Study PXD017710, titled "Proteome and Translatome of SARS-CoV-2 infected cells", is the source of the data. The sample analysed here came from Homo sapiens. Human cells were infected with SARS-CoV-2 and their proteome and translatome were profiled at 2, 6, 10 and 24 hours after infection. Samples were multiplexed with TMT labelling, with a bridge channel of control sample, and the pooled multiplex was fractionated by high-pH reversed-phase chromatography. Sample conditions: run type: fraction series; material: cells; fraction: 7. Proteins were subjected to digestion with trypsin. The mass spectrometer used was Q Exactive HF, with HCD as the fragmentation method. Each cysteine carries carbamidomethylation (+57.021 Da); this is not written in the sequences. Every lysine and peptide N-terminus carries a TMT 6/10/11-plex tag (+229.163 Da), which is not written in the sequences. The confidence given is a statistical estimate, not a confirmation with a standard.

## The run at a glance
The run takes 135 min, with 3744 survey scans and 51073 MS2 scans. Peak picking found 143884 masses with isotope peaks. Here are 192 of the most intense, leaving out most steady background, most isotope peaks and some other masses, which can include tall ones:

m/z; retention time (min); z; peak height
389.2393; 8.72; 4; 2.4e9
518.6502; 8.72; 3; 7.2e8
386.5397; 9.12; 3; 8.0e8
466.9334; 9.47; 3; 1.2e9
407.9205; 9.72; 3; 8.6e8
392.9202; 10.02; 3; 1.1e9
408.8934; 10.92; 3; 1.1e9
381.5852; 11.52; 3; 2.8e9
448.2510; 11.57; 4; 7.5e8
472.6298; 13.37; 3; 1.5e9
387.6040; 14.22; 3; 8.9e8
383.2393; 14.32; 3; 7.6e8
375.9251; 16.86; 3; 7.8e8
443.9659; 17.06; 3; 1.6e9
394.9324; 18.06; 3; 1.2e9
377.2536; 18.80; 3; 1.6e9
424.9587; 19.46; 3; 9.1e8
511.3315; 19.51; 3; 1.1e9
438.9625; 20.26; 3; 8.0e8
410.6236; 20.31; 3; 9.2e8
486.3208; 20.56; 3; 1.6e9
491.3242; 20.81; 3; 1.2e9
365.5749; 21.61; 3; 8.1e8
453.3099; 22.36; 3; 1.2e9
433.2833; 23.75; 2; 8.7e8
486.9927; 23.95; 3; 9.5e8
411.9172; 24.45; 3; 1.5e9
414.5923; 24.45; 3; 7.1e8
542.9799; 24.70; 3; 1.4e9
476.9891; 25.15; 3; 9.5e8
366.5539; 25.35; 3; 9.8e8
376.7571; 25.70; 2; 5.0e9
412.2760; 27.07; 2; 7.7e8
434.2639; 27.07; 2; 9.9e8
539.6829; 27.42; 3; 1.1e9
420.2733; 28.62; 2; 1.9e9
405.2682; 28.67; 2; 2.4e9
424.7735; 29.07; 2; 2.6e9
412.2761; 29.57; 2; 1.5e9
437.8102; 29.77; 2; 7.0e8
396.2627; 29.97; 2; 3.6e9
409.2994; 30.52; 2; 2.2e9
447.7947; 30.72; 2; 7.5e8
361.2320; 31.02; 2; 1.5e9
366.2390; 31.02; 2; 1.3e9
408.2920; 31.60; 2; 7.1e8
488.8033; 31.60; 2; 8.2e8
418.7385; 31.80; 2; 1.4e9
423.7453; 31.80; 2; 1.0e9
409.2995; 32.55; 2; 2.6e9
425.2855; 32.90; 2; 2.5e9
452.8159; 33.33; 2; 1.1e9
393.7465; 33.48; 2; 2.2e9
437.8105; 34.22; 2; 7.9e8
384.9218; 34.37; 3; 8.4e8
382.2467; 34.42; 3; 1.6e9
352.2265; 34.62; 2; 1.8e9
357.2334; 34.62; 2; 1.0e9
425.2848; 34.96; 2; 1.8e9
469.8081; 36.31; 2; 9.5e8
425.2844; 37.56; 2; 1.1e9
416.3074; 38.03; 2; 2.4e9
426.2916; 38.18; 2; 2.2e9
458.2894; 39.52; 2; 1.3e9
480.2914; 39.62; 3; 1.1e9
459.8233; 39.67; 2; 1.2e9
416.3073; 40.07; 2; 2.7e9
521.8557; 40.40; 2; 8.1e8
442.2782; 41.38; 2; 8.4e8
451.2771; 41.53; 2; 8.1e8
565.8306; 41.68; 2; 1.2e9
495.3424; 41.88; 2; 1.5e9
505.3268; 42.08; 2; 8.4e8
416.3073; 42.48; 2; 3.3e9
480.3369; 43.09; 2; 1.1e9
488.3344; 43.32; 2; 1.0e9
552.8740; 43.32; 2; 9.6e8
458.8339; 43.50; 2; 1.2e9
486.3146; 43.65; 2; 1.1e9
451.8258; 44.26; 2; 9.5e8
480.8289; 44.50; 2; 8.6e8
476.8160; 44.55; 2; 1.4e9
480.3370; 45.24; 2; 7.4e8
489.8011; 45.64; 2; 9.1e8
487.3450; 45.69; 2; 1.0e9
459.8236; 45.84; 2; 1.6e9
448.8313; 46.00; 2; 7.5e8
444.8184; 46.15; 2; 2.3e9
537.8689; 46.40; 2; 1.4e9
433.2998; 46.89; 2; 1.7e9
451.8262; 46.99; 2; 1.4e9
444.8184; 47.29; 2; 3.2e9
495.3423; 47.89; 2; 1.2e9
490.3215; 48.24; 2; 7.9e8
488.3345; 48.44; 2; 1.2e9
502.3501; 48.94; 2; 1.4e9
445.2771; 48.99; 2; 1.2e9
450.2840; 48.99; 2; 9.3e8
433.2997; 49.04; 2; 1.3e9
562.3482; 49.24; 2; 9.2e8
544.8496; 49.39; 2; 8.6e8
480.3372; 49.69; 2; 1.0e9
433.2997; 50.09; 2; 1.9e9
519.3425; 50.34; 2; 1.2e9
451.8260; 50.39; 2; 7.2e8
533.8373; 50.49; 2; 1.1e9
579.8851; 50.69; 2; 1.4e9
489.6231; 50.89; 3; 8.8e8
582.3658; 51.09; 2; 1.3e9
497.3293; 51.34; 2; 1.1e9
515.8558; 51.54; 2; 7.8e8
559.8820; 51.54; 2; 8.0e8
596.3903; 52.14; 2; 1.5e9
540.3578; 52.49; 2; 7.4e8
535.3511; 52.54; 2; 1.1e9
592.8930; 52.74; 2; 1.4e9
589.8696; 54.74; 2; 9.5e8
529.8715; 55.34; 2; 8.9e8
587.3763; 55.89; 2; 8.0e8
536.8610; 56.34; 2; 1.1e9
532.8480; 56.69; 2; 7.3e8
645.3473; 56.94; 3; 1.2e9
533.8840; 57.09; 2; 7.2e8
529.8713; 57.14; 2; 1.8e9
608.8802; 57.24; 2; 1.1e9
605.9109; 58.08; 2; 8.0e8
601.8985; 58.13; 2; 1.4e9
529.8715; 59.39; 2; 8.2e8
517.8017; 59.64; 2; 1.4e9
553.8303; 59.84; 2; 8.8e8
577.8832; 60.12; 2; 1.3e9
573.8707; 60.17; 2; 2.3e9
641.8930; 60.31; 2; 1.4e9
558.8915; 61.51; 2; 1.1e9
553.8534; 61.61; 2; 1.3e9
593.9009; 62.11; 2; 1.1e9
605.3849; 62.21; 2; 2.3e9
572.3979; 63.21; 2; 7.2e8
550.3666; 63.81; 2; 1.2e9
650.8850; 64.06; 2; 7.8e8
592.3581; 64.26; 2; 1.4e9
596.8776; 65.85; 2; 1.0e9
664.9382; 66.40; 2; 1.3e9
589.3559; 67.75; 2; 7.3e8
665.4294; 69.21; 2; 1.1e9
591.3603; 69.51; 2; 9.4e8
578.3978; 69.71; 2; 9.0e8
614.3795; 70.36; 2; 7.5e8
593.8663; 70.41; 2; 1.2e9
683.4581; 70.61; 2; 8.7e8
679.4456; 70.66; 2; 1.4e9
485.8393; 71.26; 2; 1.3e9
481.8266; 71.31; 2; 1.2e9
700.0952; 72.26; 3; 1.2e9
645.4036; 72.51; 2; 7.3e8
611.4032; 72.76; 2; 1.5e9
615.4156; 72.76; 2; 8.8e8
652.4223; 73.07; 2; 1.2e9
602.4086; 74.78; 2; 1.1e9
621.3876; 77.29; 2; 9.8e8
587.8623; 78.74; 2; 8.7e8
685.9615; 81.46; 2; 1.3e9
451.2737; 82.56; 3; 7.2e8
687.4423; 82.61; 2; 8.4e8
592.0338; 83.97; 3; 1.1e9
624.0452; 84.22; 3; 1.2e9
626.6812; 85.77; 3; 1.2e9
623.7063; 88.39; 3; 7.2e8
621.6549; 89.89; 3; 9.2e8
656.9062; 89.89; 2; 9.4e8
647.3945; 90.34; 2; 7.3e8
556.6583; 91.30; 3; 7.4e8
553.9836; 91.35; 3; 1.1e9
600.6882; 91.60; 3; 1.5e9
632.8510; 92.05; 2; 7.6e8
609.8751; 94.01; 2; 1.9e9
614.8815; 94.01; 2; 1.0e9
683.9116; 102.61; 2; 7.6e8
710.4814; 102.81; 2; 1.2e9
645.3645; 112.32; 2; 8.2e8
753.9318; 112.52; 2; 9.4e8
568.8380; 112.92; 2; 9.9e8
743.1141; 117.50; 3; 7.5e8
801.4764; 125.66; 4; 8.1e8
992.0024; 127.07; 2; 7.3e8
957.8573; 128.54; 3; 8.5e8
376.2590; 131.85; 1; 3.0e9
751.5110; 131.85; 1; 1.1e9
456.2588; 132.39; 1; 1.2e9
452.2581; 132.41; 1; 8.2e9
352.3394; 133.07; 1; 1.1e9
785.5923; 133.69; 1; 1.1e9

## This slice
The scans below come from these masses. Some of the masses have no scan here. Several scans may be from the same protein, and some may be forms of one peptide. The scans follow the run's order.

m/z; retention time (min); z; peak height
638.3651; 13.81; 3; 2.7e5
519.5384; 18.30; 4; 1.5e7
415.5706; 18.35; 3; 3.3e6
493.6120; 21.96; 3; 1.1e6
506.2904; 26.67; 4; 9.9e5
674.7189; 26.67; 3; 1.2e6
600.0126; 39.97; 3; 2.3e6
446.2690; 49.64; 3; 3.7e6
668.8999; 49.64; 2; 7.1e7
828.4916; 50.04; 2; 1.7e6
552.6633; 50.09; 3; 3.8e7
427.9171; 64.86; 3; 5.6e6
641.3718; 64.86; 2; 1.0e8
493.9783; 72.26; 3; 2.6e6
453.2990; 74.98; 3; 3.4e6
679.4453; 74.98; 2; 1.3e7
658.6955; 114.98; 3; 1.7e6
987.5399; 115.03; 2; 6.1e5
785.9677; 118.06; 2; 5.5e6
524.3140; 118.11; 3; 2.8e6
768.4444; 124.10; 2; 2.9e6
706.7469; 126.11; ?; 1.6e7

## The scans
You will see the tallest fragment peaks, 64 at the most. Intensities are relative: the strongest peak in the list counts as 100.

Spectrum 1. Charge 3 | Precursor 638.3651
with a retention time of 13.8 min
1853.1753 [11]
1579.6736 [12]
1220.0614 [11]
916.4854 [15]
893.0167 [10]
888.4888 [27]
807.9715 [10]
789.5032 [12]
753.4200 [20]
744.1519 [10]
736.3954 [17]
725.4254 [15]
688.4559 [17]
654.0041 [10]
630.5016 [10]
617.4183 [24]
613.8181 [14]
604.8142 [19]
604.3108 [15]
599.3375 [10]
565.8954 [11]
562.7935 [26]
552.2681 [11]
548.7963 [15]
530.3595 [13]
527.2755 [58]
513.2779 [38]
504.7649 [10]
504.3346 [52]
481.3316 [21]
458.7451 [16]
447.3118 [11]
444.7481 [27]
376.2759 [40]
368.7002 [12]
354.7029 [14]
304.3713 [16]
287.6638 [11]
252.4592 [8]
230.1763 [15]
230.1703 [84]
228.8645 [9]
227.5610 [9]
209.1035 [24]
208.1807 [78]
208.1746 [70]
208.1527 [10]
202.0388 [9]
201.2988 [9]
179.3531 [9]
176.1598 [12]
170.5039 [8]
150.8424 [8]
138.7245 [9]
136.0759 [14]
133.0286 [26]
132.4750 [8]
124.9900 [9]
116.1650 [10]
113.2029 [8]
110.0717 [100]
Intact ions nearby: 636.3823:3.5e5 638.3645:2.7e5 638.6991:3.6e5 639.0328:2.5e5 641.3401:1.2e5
Assigned peaks:
m/z 110.0717: immonium H
m/z 230.1703: whole tag
m/z 527.2755: b6^2
m/z 504.3346: y3
m/z 376.2759: y1
m/z 888.4888: a5
m/z 562.7935: b7^2
m/z 617.4183: y4
m/z 753.4200: b4
m/z 604.8142: b8-H2O^2 iso1
m/z 688.4559: y5
m/z 736.3954: b4-NH3
m/z 458.7451: b5^2
m/z 604.3108: b8-H2O^2
m/z 916.4854: b5
m/z 725.4254: a4
m/z 136.0759: immonium Y
m/z 368.7002: b4-NH3^2
m/z 789.5032: y6
m/z 447.3118: y2
m/z 599.3375: b3-NH3
Best match: TREHYHATALGAK, 99%
Source protein: RNA polymerase II subunit A C-terminal domain phosphatase (CTDP1, Q9Y5B0)

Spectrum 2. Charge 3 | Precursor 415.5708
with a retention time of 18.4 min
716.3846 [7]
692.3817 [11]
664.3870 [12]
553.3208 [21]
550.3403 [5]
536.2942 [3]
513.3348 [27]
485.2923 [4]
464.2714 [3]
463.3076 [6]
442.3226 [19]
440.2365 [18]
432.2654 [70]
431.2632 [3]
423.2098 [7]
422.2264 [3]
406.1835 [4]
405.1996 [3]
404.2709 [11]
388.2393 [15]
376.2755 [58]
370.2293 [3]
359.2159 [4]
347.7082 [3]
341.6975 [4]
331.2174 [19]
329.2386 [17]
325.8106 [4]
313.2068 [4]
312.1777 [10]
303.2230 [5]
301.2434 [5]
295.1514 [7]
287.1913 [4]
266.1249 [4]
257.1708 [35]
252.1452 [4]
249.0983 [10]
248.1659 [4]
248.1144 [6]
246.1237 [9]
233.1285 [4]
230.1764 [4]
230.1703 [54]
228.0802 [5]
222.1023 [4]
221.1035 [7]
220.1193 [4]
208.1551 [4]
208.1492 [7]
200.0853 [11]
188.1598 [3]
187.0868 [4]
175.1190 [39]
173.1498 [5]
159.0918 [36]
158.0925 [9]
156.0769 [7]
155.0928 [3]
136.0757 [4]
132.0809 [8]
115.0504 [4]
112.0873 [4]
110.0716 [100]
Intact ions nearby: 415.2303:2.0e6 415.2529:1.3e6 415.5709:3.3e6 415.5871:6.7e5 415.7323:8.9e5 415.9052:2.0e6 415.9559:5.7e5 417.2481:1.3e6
Assigned peaks:
m/z 110.0716: immonium H
m/z 432.2654: b2
m/z 230.1703: whole tag
m/z 175.1190: y1
m/z 553.3208: y4
m/z 331.2174: b1
m/z 440.2365: y3
m/z 664.3870: a4
m/z 404.2709: a2
m/z 692.3817: b4
m/z 312.1777: y2
m/z 158.0925: y1-NH3
m/z 423.2098: y3-NH3
m/z 295.1514: y2-NH3
m/z 716.3846: y5
m/z 303.2230: a1
m/z 136.0757: immonium Y
m/z 266.1249: int. QH
m/z 112.0873: immonium R-NH3
m/z 536.2942: y4-NH3
m/z 422.2264: y3-H2O
Best match: TTPYLQHR, 99%
Source protein: NCK-interacting protein with SH3 domain (NCKIPSD, Q9NZQ3)

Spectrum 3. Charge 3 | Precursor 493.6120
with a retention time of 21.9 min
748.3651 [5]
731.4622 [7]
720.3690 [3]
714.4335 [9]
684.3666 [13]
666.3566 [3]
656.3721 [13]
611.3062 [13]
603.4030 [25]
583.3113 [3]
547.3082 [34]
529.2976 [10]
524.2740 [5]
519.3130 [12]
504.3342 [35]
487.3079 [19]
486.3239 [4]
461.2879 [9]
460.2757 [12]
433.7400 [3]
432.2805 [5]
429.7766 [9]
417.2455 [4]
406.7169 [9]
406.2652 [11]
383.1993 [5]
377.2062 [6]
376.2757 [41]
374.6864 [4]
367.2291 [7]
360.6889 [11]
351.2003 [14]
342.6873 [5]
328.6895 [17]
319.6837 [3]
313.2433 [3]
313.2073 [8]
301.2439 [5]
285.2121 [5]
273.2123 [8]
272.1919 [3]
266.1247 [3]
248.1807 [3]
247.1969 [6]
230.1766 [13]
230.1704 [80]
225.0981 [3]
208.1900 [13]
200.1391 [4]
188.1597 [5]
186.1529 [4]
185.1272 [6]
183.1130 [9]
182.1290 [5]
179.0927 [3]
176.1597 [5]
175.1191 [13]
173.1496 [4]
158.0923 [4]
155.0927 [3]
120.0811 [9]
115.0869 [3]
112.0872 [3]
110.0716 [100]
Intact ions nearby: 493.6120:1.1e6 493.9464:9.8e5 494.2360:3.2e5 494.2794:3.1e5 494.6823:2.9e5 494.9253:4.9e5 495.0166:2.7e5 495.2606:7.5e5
Assigned peaks:
m/z 110.0716: immonium H
m/z 230.1704: whole tag
m/z 376.2757: y1
m/z 504.3342: y2
m/z 547.3082: b3-CH4SO
m/z 603.4030: y3
m/z 487.3079: y2-NH3
m/z 684.3666: b4-CH4SO
m/z 611.3062: b3
m/z 460.2757: b2-CH4SO
m/z 714.4335: y4-NH3
m/z 120.0811: immonium F
m/z 731.4622: y4
m/z 377.2062: b1
m/z 524.2740: b2
m/z 748.3651: b4
m/z 486.3239: y2-H2O
m/z 374.6864: b4^2
m/z 583.3113: a3
m/z 720.3690: a4
Best match: M[Oxidation]FSHQVQK, 99%
Source protein: TRPM8 channel-associated factor 1 (TCAF1, Q9Y4C2)

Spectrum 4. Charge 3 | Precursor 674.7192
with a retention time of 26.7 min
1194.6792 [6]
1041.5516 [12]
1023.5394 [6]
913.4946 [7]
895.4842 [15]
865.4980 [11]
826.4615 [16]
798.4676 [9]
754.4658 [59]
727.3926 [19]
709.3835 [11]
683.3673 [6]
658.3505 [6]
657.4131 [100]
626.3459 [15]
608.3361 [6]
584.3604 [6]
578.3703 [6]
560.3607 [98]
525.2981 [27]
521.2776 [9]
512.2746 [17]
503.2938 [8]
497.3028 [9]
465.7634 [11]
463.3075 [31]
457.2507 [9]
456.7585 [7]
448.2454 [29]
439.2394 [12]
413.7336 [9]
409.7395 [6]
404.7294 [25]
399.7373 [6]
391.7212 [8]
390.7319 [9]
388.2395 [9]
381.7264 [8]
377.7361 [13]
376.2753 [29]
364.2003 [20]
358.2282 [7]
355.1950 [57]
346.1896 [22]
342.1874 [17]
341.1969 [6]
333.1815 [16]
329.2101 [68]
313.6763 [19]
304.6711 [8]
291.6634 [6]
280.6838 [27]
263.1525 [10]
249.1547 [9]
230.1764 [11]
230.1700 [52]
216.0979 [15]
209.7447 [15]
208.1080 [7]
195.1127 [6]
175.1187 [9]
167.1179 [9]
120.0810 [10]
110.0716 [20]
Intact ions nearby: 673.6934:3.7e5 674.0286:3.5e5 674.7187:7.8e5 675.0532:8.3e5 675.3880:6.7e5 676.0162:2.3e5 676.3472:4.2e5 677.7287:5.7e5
Assigned peaks:
m/z 657.4131: y4
m/z 560.3607: y3
m/z 329.2101: y4^2
m/z 754.4658: y5
m/z 355.1950: b5-H2O^2
m/z 230.1700: whole tag
m/z 463.3075: y2
m/z 376.2753: y1
m/z 448.2454: b7-H2O^2
m/z 280.6838: y3^2
m/z 525.2981: b3
m/z 404.7294: b6-H2O^2
m/z 364.2003: b5^2
m/z 110.0716: immonium H
m/z 727.3926: b5
m/z 313.6763: b4^2
m/z 512.2746: b8-H2O^2
m/z 826.4615: b6
m/z 216.0979: int. SQ
m/z 626.3459: b4
m/z 895.4842: b7-H2O
m/z 377.7361: y5^2
m/z 1041.5516: b8
m/z 709.3835: b5-H2O
m/z 865.4980: y6-NH3
m/z 263.1525: b3^2
m/z 521.2776: b8^2
m/z 167.1179: int. PP-CO
m/z 413.7336: b6^2
m/z 798.4676: a6
m/z 388.2395: b2
m/z 457.2507: b7^2
m/z 497.3028: a3
m/z 304.6711: b4-H2O^2
m/z 913.4946: b7
m/z 1023.5394: b8-H2O
m/z 195.1127: int. PP
m/z 683.3673: b11^2
m/z 608.3361: b4-H2O
Best match: GTHTTVSQVQPPPSK, 99%
Source protein: NCK-interacting protein with SH3 domain (NCKIPSD, Q9NZQ3)

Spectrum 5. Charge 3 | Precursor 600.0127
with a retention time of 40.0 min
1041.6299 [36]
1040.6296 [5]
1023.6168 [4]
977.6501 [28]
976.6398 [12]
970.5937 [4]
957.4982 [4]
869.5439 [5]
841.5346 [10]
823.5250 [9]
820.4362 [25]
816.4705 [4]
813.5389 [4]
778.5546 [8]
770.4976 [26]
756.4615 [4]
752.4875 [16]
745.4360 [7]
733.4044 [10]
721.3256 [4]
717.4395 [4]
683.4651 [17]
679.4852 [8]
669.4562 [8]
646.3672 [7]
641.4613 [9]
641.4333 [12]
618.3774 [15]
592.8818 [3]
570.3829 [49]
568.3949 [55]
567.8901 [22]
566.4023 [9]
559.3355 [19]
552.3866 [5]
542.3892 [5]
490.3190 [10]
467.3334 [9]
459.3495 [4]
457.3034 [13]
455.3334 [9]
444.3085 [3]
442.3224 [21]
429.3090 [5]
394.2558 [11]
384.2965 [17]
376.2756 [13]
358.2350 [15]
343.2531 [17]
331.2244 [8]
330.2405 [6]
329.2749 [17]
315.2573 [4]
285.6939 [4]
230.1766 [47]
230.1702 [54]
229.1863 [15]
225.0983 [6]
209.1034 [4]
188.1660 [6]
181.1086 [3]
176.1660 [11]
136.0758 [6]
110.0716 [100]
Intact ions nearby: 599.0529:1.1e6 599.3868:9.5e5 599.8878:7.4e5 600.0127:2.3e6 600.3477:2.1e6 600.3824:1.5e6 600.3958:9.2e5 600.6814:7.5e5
Assigned peaks:
m/z 110.0716: immonium H
m/z 230.1702: whole tag
m/z 570.3829: b3
m/z 770.4976: b5
m/z 820.4362: y5
m/z 442.3224: b2
m/z 683.4651: b4
m/z 343.2531: b1
m/z 752.4875: b5-H2O
m/z 618.3774: y3
m/z 376.2756: y1
m/z 841.5346: b6
m/z 733.4044: y4
m/z 490.3190: y2
m/z 823.5250: b6-H2O
m/z 542.3892: a3
m/z 315.2573: a1
m/z 813.5389: a6
m/z 957.4982: y6
Best match: LVQISAHSDQNK, 99%
Source protein: Rho GTPase-activating protein 1 (ARHGAP1, Q07960)

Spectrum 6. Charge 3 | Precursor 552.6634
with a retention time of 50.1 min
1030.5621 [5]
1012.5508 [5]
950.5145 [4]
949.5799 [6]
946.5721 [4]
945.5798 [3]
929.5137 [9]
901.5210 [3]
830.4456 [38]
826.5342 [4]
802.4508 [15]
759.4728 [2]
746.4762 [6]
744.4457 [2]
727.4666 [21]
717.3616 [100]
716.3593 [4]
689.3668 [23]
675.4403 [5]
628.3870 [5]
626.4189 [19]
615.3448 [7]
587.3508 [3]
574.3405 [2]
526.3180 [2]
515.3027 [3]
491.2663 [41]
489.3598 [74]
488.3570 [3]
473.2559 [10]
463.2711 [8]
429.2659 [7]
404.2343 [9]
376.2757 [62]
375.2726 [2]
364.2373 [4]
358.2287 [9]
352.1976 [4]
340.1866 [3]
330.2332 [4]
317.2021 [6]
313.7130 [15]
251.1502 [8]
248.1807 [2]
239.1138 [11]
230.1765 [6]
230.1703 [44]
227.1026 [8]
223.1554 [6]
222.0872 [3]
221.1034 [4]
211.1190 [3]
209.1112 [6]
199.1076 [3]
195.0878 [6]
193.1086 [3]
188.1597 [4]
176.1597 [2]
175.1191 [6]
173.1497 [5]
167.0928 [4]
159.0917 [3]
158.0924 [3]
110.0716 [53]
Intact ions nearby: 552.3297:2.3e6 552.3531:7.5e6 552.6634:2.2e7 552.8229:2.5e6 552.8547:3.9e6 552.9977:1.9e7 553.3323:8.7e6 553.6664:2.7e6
Assigned peaks:
m/z 717.3616: b5
m/z 489.3598: y2
m/z 376.2757: y1
m/z 110.0716: immonium H
m/z 230.1703: whole tag
m/z 491.2663: b3
m/z 830.4456: b6
m/z 689.3668: a5
m/z 727.4666: y4
m/z 626.4189: y3
m/z 313.7130: y3^2
m/z 802.4508: a6
m/z 239.1138: int. TH
m/z 473.2559: b3-H2O
m/z 929.5137: b7
m/z 404.2343: b2
m/z 463.2711: a3
m/z 227.1026: int. PE
m/z 251.1502: int. HL
m/z 317.2021: b1
m/z 223.1554: int. HL-CO
m/z 1012.5508: b8-H2O
m/z 1030.5621: b8
m/z 826.5342: y5
m/z 221.1034: int. TH-H2O
m/z 352.1976: int. THL
m/z 364.2373: y4^2
m/z 211.1190: int. TH-CO
m/z 199.1076: int. PE-CO
m/z 901.5210: a7
m/z 340.1866: int. PEL
m/z 526.3180: y7-NH3^2
Best match: SSSPELVTHLK, 99%
Source protein: Rho GTPase-activating protein 1 (ARHGAP1, Q07960)

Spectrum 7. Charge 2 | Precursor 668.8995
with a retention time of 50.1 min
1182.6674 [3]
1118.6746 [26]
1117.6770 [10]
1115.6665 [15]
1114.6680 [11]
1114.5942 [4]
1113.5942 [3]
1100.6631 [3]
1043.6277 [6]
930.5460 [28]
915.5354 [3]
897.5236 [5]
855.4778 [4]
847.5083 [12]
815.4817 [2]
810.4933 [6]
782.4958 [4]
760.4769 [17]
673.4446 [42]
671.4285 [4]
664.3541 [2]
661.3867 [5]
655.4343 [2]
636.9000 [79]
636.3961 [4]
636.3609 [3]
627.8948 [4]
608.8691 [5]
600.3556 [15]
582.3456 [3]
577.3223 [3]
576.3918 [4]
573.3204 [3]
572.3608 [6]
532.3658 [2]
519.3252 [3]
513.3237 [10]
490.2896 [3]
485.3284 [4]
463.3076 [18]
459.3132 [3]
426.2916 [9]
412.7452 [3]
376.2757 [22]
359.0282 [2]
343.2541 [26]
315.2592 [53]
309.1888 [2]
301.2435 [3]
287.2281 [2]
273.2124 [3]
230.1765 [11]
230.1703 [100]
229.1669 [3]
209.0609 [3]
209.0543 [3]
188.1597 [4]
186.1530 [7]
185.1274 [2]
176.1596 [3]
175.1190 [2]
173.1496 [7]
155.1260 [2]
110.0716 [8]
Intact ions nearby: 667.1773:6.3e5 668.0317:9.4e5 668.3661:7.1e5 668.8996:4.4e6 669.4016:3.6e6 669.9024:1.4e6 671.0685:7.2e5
Assigned peaks:
m/z 230.1703: whole tag
m/z 636.9000: p-CH4SO^2
m/z 315.2592: a1
m/z 673.4446: y4
m/z 930.5460: y7-CH4SO
m/z 343.2541: b1
m/z 376.2757: y1
m/z 463.3076: y2
m/z 760.4769: y5
m/z 600.3556: b4-CH4SO
m/z 847.5083: y6
m/z 513.3237: b3-CH4SO
m/z 426.2916: b2-CH4SO
m/z 810.4933: b6-CH4SO
m/z 897.5236: b7-CH4SO
m/z 576.3918: y3
m/z 636.3609: a4
m/z 577.3223: b3
m/z 490.2896: b2
m/z 664.3541: b4
m/z 655.4343: y4-H2O
Best match: IM[Oxidation]SSPLSK, 99%
Source protein: Large ribosomal subunit protein uL24 (RPL26, P61254) (or a close relative)

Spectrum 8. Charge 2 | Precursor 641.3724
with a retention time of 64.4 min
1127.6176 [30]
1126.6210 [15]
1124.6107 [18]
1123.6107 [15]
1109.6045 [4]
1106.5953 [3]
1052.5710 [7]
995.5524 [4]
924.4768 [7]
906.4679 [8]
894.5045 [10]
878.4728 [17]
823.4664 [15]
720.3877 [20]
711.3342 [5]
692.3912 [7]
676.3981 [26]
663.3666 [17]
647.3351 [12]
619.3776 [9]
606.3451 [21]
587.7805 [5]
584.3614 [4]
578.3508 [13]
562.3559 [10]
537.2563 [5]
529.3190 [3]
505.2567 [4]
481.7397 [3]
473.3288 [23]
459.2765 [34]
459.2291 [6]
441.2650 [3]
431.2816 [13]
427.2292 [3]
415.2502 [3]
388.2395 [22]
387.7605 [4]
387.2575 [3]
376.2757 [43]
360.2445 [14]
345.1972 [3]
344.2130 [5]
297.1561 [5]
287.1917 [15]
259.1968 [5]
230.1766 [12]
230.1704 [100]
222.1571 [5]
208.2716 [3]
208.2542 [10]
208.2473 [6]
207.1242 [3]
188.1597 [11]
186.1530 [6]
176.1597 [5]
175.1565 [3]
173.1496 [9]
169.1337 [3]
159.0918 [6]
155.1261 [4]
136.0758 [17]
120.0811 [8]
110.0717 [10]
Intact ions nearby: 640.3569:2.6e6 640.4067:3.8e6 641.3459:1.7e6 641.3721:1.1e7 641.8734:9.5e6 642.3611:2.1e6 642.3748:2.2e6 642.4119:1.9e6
Assigned peaks:
m/z 230.1704: whole tag
m/z 376.2757: y1
m/z 459.2765: b3
m/z 676.3981: y4
m/z 388.2395: b2
m/z 606.3451: b4
m/z 720.3877: b6
m/z 663.3666: b5
m/z 878.4728: a7
m/z 823.4664: y5
m/z 287.1917: b1
m/z 360.2445: a2
m/z 431.2816: a3
m/z 578.3508: a4
m/z 562.3559: y2
m/z 894.5045: y6
m/z 619.3776: y3
m/z 906.4679: b7
m/z 120.0811: immonium F
m/z 692.3912: a6
m/z 159.0918: immonium W
m/z 259.1968: a1
m/z 995.5524: y7
m/z 441.2650: b3-H2O
Best match: GTAFGGWK, 99%
Source protein: Alcohol dehydrogenase class-3 (ADH5, P11766)

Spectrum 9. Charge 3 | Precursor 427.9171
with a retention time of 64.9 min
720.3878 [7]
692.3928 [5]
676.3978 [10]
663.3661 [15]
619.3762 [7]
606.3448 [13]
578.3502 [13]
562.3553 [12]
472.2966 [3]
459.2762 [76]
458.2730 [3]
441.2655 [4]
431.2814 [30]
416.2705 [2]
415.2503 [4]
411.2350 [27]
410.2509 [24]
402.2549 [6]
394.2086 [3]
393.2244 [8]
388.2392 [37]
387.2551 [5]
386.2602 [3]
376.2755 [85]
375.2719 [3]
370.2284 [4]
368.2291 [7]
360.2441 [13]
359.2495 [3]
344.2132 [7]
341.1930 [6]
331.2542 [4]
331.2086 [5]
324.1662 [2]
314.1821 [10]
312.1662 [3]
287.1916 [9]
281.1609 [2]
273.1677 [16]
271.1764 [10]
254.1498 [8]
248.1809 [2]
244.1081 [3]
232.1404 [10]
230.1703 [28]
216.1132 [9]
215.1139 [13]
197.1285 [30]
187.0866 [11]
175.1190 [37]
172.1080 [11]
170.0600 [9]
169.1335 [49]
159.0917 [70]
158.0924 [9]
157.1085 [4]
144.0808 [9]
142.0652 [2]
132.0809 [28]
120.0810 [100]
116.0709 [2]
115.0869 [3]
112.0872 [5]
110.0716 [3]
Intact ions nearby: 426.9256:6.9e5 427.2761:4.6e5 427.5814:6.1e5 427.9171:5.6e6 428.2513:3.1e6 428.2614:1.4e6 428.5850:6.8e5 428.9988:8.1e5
Same neutral mass as scan 8, at another charge and at about the same time. Shared peaks include scan 8's b3, b4, b5, b6, y1, y2, y3 and y4.
Assigned peaks:
m/z 120.0810: immonium F
m/z 376.2755: y1
m/z 459.2762: b3
m/z 159.0917: immonium W
m/z 388.2392: b2
m/z 431.2814: a3
m/z 230.1703: whole tag
m/z 273.1677: y2-NH3^2
m/z 663.3661: b5
m/z 606.3448: b4
m/z 360.2441: a2
m/z 578.3502: a4
m/z 562.3553: y2
m/z 676.3978: y4
m/z 216.1132: int. GW-CO
m/z 287.1916: b1
m/z 619.3762: y3
m/z 720.3878: b6
m/z 692.3928: a6
m/z 370.2284: b2-H2O
m/z 441.2655: b3-H2O
m/z 244.1081: int. GW
m/z 359.2495: y1-NH3
Best match: GTAFGGWK, 99%
Source protein: Alcohol dehydrogenase class-3 (ADH5, P11766)

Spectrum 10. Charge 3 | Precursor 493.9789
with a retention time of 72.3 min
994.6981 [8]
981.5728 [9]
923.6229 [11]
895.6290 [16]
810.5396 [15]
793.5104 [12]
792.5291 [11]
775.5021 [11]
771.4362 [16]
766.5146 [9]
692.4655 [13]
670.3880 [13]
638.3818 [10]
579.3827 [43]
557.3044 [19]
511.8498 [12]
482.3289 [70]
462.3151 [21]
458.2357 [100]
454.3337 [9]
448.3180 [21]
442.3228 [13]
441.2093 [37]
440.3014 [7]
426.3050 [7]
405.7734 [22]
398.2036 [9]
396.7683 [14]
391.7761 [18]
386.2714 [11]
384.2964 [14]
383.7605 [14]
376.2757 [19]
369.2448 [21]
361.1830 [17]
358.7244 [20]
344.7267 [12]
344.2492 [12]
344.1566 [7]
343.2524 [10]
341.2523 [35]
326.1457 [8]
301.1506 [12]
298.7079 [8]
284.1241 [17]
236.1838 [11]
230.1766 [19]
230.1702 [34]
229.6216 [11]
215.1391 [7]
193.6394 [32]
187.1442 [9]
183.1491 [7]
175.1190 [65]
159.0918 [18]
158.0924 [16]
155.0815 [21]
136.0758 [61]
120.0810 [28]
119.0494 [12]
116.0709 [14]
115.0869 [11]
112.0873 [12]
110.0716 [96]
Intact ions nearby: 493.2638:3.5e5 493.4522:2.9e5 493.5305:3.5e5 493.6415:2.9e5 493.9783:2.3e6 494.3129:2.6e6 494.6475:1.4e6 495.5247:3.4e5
Assigned peaks:
m/z 458.2357: y4
m/z 482.3289: b2-NH3
m/z 175.1190: y1
m/z 579.3827: b3-NH3
m/z 441.2093: y4-NH3
m/z 230.1702: whole tag
m/z 193.6394: b1^2
m/z 405.7734: b5^2
m/z 462.3151: b6^2
m/z 155.0815: int. PG
m/z 557.3044: y5
m/z 361.1830: y3
m/z 284.1241: int. PGE
m/z 771.4362: y7
m/z 895.6290: a6
m/z 158.0924: y1-NH3
m/z 810.5396: b5
m/z 396.7683: b5-H2O^2
m/z 692.4655: b4-NH3
m/z 670.3880: y6
m/z 793.5104: b5-NH3
m/z 112.0873: immonium R-NH3
m/z 511.8498: b7^2
m/z 923.6229: b6
m/z 229.6216: y4^2
m/z 386.2714: b1
m/z 792.5291: b5-H2O
m/z 981.5728: y9
m/z 187.1442: int. LT-CO
m/z 298.7079: b3^2
m/z 215.1391: int. LT
m/z 344.1566: y3-NH3
Best match: RLPLTLVPGER, 99%
Source protein: N-alpha-acetyltransferase 16, NatA auxiliary subunit (NAA16, Q6N069)

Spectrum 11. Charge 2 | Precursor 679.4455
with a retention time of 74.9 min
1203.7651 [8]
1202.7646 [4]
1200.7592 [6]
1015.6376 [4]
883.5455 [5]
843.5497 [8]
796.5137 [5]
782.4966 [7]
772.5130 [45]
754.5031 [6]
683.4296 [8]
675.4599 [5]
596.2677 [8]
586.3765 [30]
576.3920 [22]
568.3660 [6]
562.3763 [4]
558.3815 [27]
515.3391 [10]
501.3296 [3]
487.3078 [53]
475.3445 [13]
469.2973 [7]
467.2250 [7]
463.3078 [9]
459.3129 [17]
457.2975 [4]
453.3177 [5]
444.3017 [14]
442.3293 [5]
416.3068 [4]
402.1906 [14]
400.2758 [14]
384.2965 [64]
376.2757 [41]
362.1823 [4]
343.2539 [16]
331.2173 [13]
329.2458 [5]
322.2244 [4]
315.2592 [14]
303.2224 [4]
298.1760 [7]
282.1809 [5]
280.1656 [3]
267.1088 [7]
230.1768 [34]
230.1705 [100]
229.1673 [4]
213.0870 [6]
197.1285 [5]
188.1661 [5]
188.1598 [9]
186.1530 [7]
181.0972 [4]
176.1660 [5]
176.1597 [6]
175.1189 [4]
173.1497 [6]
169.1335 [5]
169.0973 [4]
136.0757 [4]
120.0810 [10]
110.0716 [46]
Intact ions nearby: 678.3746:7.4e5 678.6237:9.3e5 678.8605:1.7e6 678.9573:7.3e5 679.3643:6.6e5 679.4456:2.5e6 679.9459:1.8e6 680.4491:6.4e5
Assigned peaks:
m/z 230.1705: whole tag
m/z 487.3078: b3
m/z 772.5130: y5
m/z 376.2757: y1
m/z 586.3765: b4
m/z 558.3815: y3-H2O
m/z 576.3920: y3
m/z 459.3129: a3
m/z 343.2539: b1
m/z 400.2758: b2
m/z 315.2592: a1
m/z 475.3445: y2
m/z 683.4296: b5
m/z 469.2973: b3-H2O
m/z 782.4966: b6
m/z 298.1760: int. PVT
m/z 754.5031: y5-H2O
m/z 568.3660: b4-H2O
m/z 675.4599: y4
m/z 883.5455: b7
m/z 197.1285: int. VP
m/z 169.1335: int. VP-CO
m/z 1015.6376: y8
m/z 280.1656: int. PVT-H2O
Best match: LGSVPVTVK, 99%
Source protein: TRPM8 channel-associated factor 1 (TCAF1, Q9Y4C2)

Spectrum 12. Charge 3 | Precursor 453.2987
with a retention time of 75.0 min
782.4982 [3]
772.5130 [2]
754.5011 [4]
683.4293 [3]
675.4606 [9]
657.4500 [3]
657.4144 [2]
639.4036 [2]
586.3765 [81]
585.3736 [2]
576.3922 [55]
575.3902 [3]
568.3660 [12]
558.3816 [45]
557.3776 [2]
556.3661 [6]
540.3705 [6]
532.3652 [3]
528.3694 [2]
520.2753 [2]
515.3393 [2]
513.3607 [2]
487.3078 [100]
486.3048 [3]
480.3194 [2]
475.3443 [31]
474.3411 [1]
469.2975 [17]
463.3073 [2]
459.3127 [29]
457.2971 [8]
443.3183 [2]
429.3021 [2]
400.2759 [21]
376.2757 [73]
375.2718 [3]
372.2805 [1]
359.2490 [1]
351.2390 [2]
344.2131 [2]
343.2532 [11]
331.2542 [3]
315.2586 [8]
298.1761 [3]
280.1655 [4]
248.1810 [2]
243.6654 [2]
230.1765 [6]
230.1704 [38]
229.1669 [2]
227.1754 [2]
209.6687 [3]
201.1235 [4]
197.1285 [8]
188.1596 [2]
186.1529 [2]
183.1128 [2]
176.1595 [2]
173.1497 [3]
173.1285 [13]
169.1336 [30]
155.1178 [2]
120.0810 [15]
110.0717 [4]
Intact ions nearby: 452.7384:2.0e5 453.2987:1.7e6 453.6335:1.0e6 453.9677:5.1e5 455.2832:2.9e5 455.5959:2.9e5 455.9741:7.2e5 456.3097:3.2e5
The same neutral mass as scan 11, at another charge and at about the same time. Shared peaks include that scan's b4, b5, b6, y1, y2, y3, y4 and y5.
Assigned peaks:
m/z 487.3078: b3
m/z 586.3765: b4
m/z 376.2757: y1
m/z 576.3922: y3
m/z 558.3816: y3-H2O
m/z 230.1704: whole tag
m/z 475.3443: y2
m/z 169.1336: int. VP-CO
m/z 459.3127: a3
m/z 400.2759: b2
m/z 469.2975: b3-H2O
m/z 173.1285: int. VT-CO
m/z 568.3660: b4-H2O
m/z 343.2532: b1
m/z 675.4606: y4
m/z 197.1285: int. VP
m/z 315.2586: a1
m/z 280.1655: int. PVT-H2O
m/z 201.1235: int. VT
m/z 754.5011: y5-H2O
m/z 657.4500: y4-H2O
m/z 683.4293: b5
m/z 298.1761: int. PVT
m/z 782.4982: b6
m/z 772.5130: y5
m/z 183.1128: int. VT-H2O
m/z 359.2490: y1-NH3
m/z 372.2805: a2
Best match: LGSVPVTVK, 99%
Source protein: TRPM8 channel-associated factor 1 (TCAF1, Q9Y4C2)

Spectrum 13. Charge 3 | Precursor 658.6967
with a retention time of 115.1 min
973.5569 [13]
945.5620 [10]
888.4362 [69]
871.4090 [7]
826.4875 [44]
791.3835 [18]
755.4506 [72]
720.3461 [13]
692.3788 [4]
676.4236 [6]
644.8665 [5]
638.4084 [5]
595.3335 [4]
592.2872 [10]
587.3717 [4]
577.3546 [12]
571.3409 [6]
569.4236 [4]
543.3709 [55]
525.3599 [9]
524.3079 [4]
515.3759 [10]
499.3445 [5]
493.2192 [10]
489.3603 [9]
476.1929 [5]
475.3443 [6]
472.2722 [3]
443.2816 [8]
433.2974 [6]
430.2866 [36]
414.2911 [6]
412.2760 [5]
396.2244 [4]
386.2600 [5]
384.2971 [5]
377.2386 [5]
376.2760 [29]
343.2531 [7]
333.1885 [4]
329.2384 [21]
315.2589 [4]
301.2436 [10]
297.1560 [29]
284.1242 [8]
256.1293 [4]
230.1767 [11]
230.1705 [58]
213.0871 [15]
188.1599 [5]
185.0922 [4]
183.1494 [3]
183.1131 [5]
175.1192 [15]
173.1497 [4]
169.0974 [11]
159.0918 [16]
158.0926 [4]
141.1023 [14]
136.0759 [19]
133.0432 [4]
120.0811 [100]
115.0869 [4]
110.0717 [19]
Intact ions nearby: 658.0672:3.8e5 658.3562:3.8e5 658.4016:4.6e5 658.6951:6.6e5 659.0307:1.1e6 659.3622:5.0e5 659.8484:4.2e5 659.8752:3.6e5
Assigned peaks:
m/z 120.0811: immonium F
m/z 755.4506: b5
m/z 888.4362: y8
m/z 230.1705: whole tag
m/z 543.3709: b3
m/z 826.4875: b6
m/z 430.2866: b2
m/z 297.1560: int. PAQ
m/z 329.2384: b1
m/z 791.3835: y7
m/z 175.1192: y1
m/z 213.0871: int. PD
m/z 141.1023: int. PA-CO
m/z 973.5569: b7
m/z 720.3461: y6
m/z 169.0974: int. PA
m/z 493.2192: y4
m/z 301.2436: a1
m/z 945.5620: a7
m/z 515.3759: a3
m/z 592.2872: y5
m/z 525.3599: b3-H2O
m/z 284.1242: int. PDA
m/z 871.4090: y8-NH3
m/z 412.2760: b2-H2O
m/z 476.1929: y4-NH3
m/z 158.0926: y1-NH3
m/z 185.0922: int. PD-CO
m/z 396.2244: int. PAQV
m/z 133.0432: immonium C(cam)
m/z 333.1885: y3
Best match: VTLPDAFLPAQVCSAR, 99%
Source protein: Autophagy-related protein 9A (ATG9A, Q7Z3C6)

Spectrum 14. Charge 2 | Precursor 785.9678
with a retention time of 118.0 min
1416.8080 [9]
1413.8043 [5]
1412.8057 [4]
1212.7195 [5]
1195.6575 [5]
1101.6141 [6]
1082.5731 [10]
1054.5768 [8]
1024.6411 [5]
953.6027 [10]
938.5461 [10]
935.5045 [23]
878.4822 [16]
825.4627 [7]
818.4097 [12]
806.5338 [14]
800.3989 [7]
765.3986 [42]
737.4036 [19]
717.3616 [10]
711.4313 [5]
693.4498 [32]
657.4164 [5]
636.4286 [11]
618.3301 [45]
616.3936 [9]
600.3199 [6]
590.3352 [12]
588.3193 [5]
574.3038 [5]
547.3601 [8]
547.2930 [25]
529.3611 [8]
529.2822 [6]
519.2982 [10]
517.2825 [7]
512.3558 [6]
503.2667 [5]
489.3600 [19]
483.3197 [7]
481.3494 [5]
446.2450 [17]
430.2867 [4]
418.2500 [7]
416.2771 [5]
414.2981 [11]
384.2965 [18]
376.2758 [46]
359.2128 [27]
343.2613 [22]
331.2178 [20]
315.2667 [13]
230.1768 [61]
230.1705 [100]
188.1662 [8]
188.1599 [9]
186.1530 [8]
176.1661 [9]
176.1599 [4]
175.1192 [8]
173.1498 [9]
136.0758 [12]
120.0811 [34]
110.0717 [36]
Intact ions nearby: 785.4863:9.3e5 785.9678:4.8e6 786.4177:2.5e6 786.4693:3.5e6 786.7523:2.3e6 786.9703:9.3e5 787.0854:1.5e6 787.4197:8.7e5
Assigned peaks:
m/z 230.1705: whole tag
m/z 376.2758: y1
m/z 618.3301: b4
m/z 765.3986: b5
m/z 120.0811: immonium F
m/z 693.4498: y4
m/z 359.2128: b1
m/z 547.2930: b3
m/z 935.5045: b7
m/z 331.2178: a1
m/z 737.4036: a5
m/z 489.3600: y2
m/z 446.2450: b2
m/z 878.4822: b6
m/z 806.5338: y5
m/z 590.3352: a4
m/z 636.4286: y3
m/z 1082.5731: b8
m/z 519.2982: a3
m/z 953.6027: y6
m/z 1054.5768: a8
m/z 418.2500: a2
m/z 529.2822: b3-H2O
m/z 600.3199: b4-H2O
m/z 1024.6411: y7
m/z 1212.7195: y9
m/z 1195.6575: b9
Best match: ESTAFLGFLK, 99%
Source protein: Autophagy-related protein 9A (ATG9A, Q7Z3C6)
Apparently also in the isolation window: TGEAETITSHYLFALGVYR [z=3] - y1 175.1192, b3 517.2825, b4 588.3193, b5 717.3616, b6 818.4097, y7 825.4627, y8 938.5461, y9 1101.6141

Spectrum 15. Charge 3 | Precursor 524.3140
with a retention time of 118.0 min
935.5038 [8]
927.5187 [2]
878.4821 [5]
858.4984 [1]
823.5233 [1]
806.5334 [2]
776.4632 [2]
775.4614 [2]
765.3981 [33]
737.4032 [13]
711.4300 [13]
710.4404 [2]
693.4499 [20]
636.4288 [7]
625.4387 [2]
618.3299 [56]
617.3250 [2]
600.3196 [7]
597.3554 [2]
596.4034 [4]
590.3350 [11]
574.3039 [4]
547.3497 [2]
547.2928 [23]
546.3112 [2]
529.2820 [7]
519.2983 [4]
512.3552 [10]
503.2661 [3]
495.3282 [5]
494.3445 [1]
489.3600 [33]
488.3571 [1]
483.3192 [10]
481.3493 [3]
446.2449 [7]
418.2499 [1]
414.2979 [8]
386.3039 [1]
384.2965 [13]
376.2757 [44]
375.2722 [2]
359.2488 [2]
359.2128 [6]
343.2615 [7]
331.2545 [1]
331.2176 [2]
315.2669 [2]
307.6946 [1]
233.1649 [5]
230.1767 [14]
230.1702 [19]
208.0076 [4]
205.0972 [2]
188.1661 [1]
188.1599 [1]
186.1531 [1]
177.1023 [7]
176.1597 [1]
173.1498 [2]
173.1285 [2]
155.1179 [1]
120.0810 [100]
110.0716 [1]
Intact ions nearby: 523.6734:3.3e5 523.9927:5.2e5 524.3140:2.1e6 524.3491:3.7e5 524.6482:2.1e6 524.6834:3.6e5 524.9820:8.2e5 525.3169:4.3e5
The same neutral mass as scan 14, at another charge and at about the same time. The peaks in common include that scan's b5, b6, b7, y1, y2, y3, y4 and y5.
Assigned peaks:
m/z 120.0810: immonium F
m/z 618.3299: b4
m/z 376.2757: y1
m/z 489.3600: y2
m/z 765.3981: b5
m/z 547.2928: b3
m/z 693.4499: y4
m/z 230.1702: whole tag
m/z 737.4032: a5
m/z 590.3350: a4
m/z 935.5038: b7
m/z 636.4288: y3
m/z 446.2449: b2
m/z 529.2820: b3-H2O
m/z 177.1023: int. GF-CO
m/z 600.3196: b4-H2O
m/z 359.2128: b1
m/z 878.4821: b6
m/z 519.2983: a3
m/z 331.2176: a1
m/z 359.2488: y1-NH3
m/z 205.0972: int. GF
m/z 806.5334: y5
m/z 418.2499: a2
Best match: ESTAFLGFLK, 99%
Source protein: Autophagy-related protein 9A (ATG9A, Q7Z3C6)

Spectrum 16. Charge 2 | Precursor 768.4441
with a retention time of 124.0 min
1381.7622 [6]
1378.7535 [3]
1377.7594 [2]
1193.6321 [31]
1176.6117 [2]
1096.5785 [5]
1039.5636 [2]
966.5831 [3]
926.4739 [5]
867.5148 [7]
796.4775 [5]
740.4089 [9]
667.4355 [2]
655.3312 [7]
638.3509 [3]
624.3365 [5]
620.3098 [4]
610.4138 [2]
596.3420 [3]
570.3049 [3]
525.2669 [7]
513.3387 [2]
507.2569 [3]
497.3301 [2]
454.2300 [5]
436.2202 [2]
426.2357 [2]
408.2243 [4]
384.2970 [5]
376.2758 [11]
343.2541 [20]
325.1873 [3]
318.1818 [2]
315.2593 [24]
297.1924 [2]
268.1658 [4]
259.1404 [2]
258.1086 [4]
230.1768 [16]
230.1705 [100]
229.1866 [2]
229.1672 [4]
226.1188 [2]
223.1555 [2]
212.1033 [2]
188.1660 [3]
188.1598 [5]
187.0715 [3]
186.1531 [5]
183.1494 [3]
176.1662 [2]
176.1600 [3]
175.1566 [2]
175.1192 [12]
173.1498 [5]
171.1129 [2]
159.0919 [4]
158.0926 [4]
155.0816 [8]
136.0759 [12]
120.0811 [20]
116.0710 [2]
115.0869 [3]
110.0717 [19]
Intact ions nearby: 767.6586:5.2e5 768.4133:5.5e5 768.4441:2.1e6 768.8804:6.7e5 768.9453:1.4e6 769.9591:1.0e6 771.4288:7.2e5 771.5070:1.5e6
Assigned peaks:
m/z 230.1705: whole tag
m/z 1193.6321: y11
m/z 315.2593: a1
m/z 343.2541: b1
m/z 120.0811: immonium F
m/z 175.1192: y1
m/z 740.4089: y6
m/z 525.2669: int. PGLGEA
m/z 867.5148: b7
m/z 796.4775: b6
m/z 454.2300: int. PGLGE
m/z 926.4739: y8
m/z 1096.5785: y10
m/z 268.1658: int. PGL
m/z 258.1086: int. GEA
m/z 158.0926: y1-NH3
m/z 325.1873: int. PGLG
m/z 966.5831: b8
m/z 570.3049: y4
m/z 610.4138: b4
m/z 497.3301: b3
m/z 1176.6117: y11-NH3
m/z 667.4355: b5
m/z 259.1404: y2-NH3
m/z 1039.5636: y9
m/z 318.1818: int. AVF
Best match: LPGLGEAVFFTR, 99%
Source protein: Autophagy-related protein 9A (ATG9A, Q7Z3C6)

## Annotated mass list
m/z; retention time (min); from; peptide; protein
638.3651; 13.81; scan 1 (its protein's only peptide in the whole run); TREHYHATALGAK; CTDP1 (rests on one peptide)
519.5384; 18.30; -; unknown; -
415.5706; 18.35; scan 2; TTPYLQHR; NCKIPSD
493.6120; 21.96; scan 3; M[Oxidation]FSHQVQK; TCAF1
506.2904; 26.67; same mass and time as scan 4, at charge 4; GTHTTVSQVQPPPSK; NCKIPSD
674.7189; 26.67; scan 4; GTHTTVSQVQPPPSK; NCKIPSD
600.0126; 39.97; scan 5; LVQISAHSDQNK; ARHGAP1
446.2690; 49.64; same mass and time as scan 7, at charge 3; IM[Oxidation]SSPLSK; RPL26 (or a close relative)
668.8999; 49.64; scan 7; IM[Oxidation]SSPLSK; RPL26 (or a close relative)
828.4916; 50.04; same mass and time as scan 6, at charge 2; SSSPELVTHLK; ARHGAP1
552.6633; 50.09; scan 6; SSSPELVTHLK; ARHGAP1
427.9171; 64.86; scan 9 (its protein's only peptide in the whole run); GTAFGGWK; ADH5 (rests on one peptide)
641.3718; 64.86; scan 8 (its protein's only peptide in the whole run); GTAFGGWK; ADH5 (rests on one peptide)
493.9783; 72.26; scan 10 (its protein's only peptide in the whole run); RLPLTLVPGER; NAA16 (rests on one peptide)
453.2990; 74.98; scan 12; LGSVPVTVK; TCAF1
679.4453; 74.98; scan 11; LGSVPVTVK; TCAF1
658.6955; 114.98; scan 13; VTLPDAFLPAQVCSAR; ATG9A
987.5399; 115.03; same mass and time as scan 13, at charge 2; VTLPDAFLPAQVCSAR; ATG9A
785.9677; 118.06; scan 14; ESTAFLGFLK; ATG9A
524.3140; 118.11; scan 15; ESTAFLGFLK; ATG9A
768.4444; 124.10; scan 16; LPGLGEAVFFTR; ATG9A
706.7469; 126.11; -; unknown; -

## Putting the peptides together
- Scans 2 and 4: 2 peptides of NCK-interacting protein with SH3 domain (NCKIPSD, Q9NZQ3). These scans cover residues 250-264 and 670-677 of its 722 residues.
- Scans 3, 11 and 12: 2 peptides of TRPM8 channel-associated factor 1 (TCAF1, Q9Y4C2). These scans cover residues 624-632 and 872-879 of its 921 residues.
- Scans 5 and 6: 2 peptides of Rho GTPase-activating protein 1 (ARHGAP1, Q07960). These scans cover residues 49-59 and 375-386 of its 439 residues.
- Scans 13, 14, 15 and 16: 3 peptides of Autophagy-related protein 9A (ATG9A, Q7Z3C6). These scans cover residues 110-125, 234-245 and 572-581 of its 839 residues.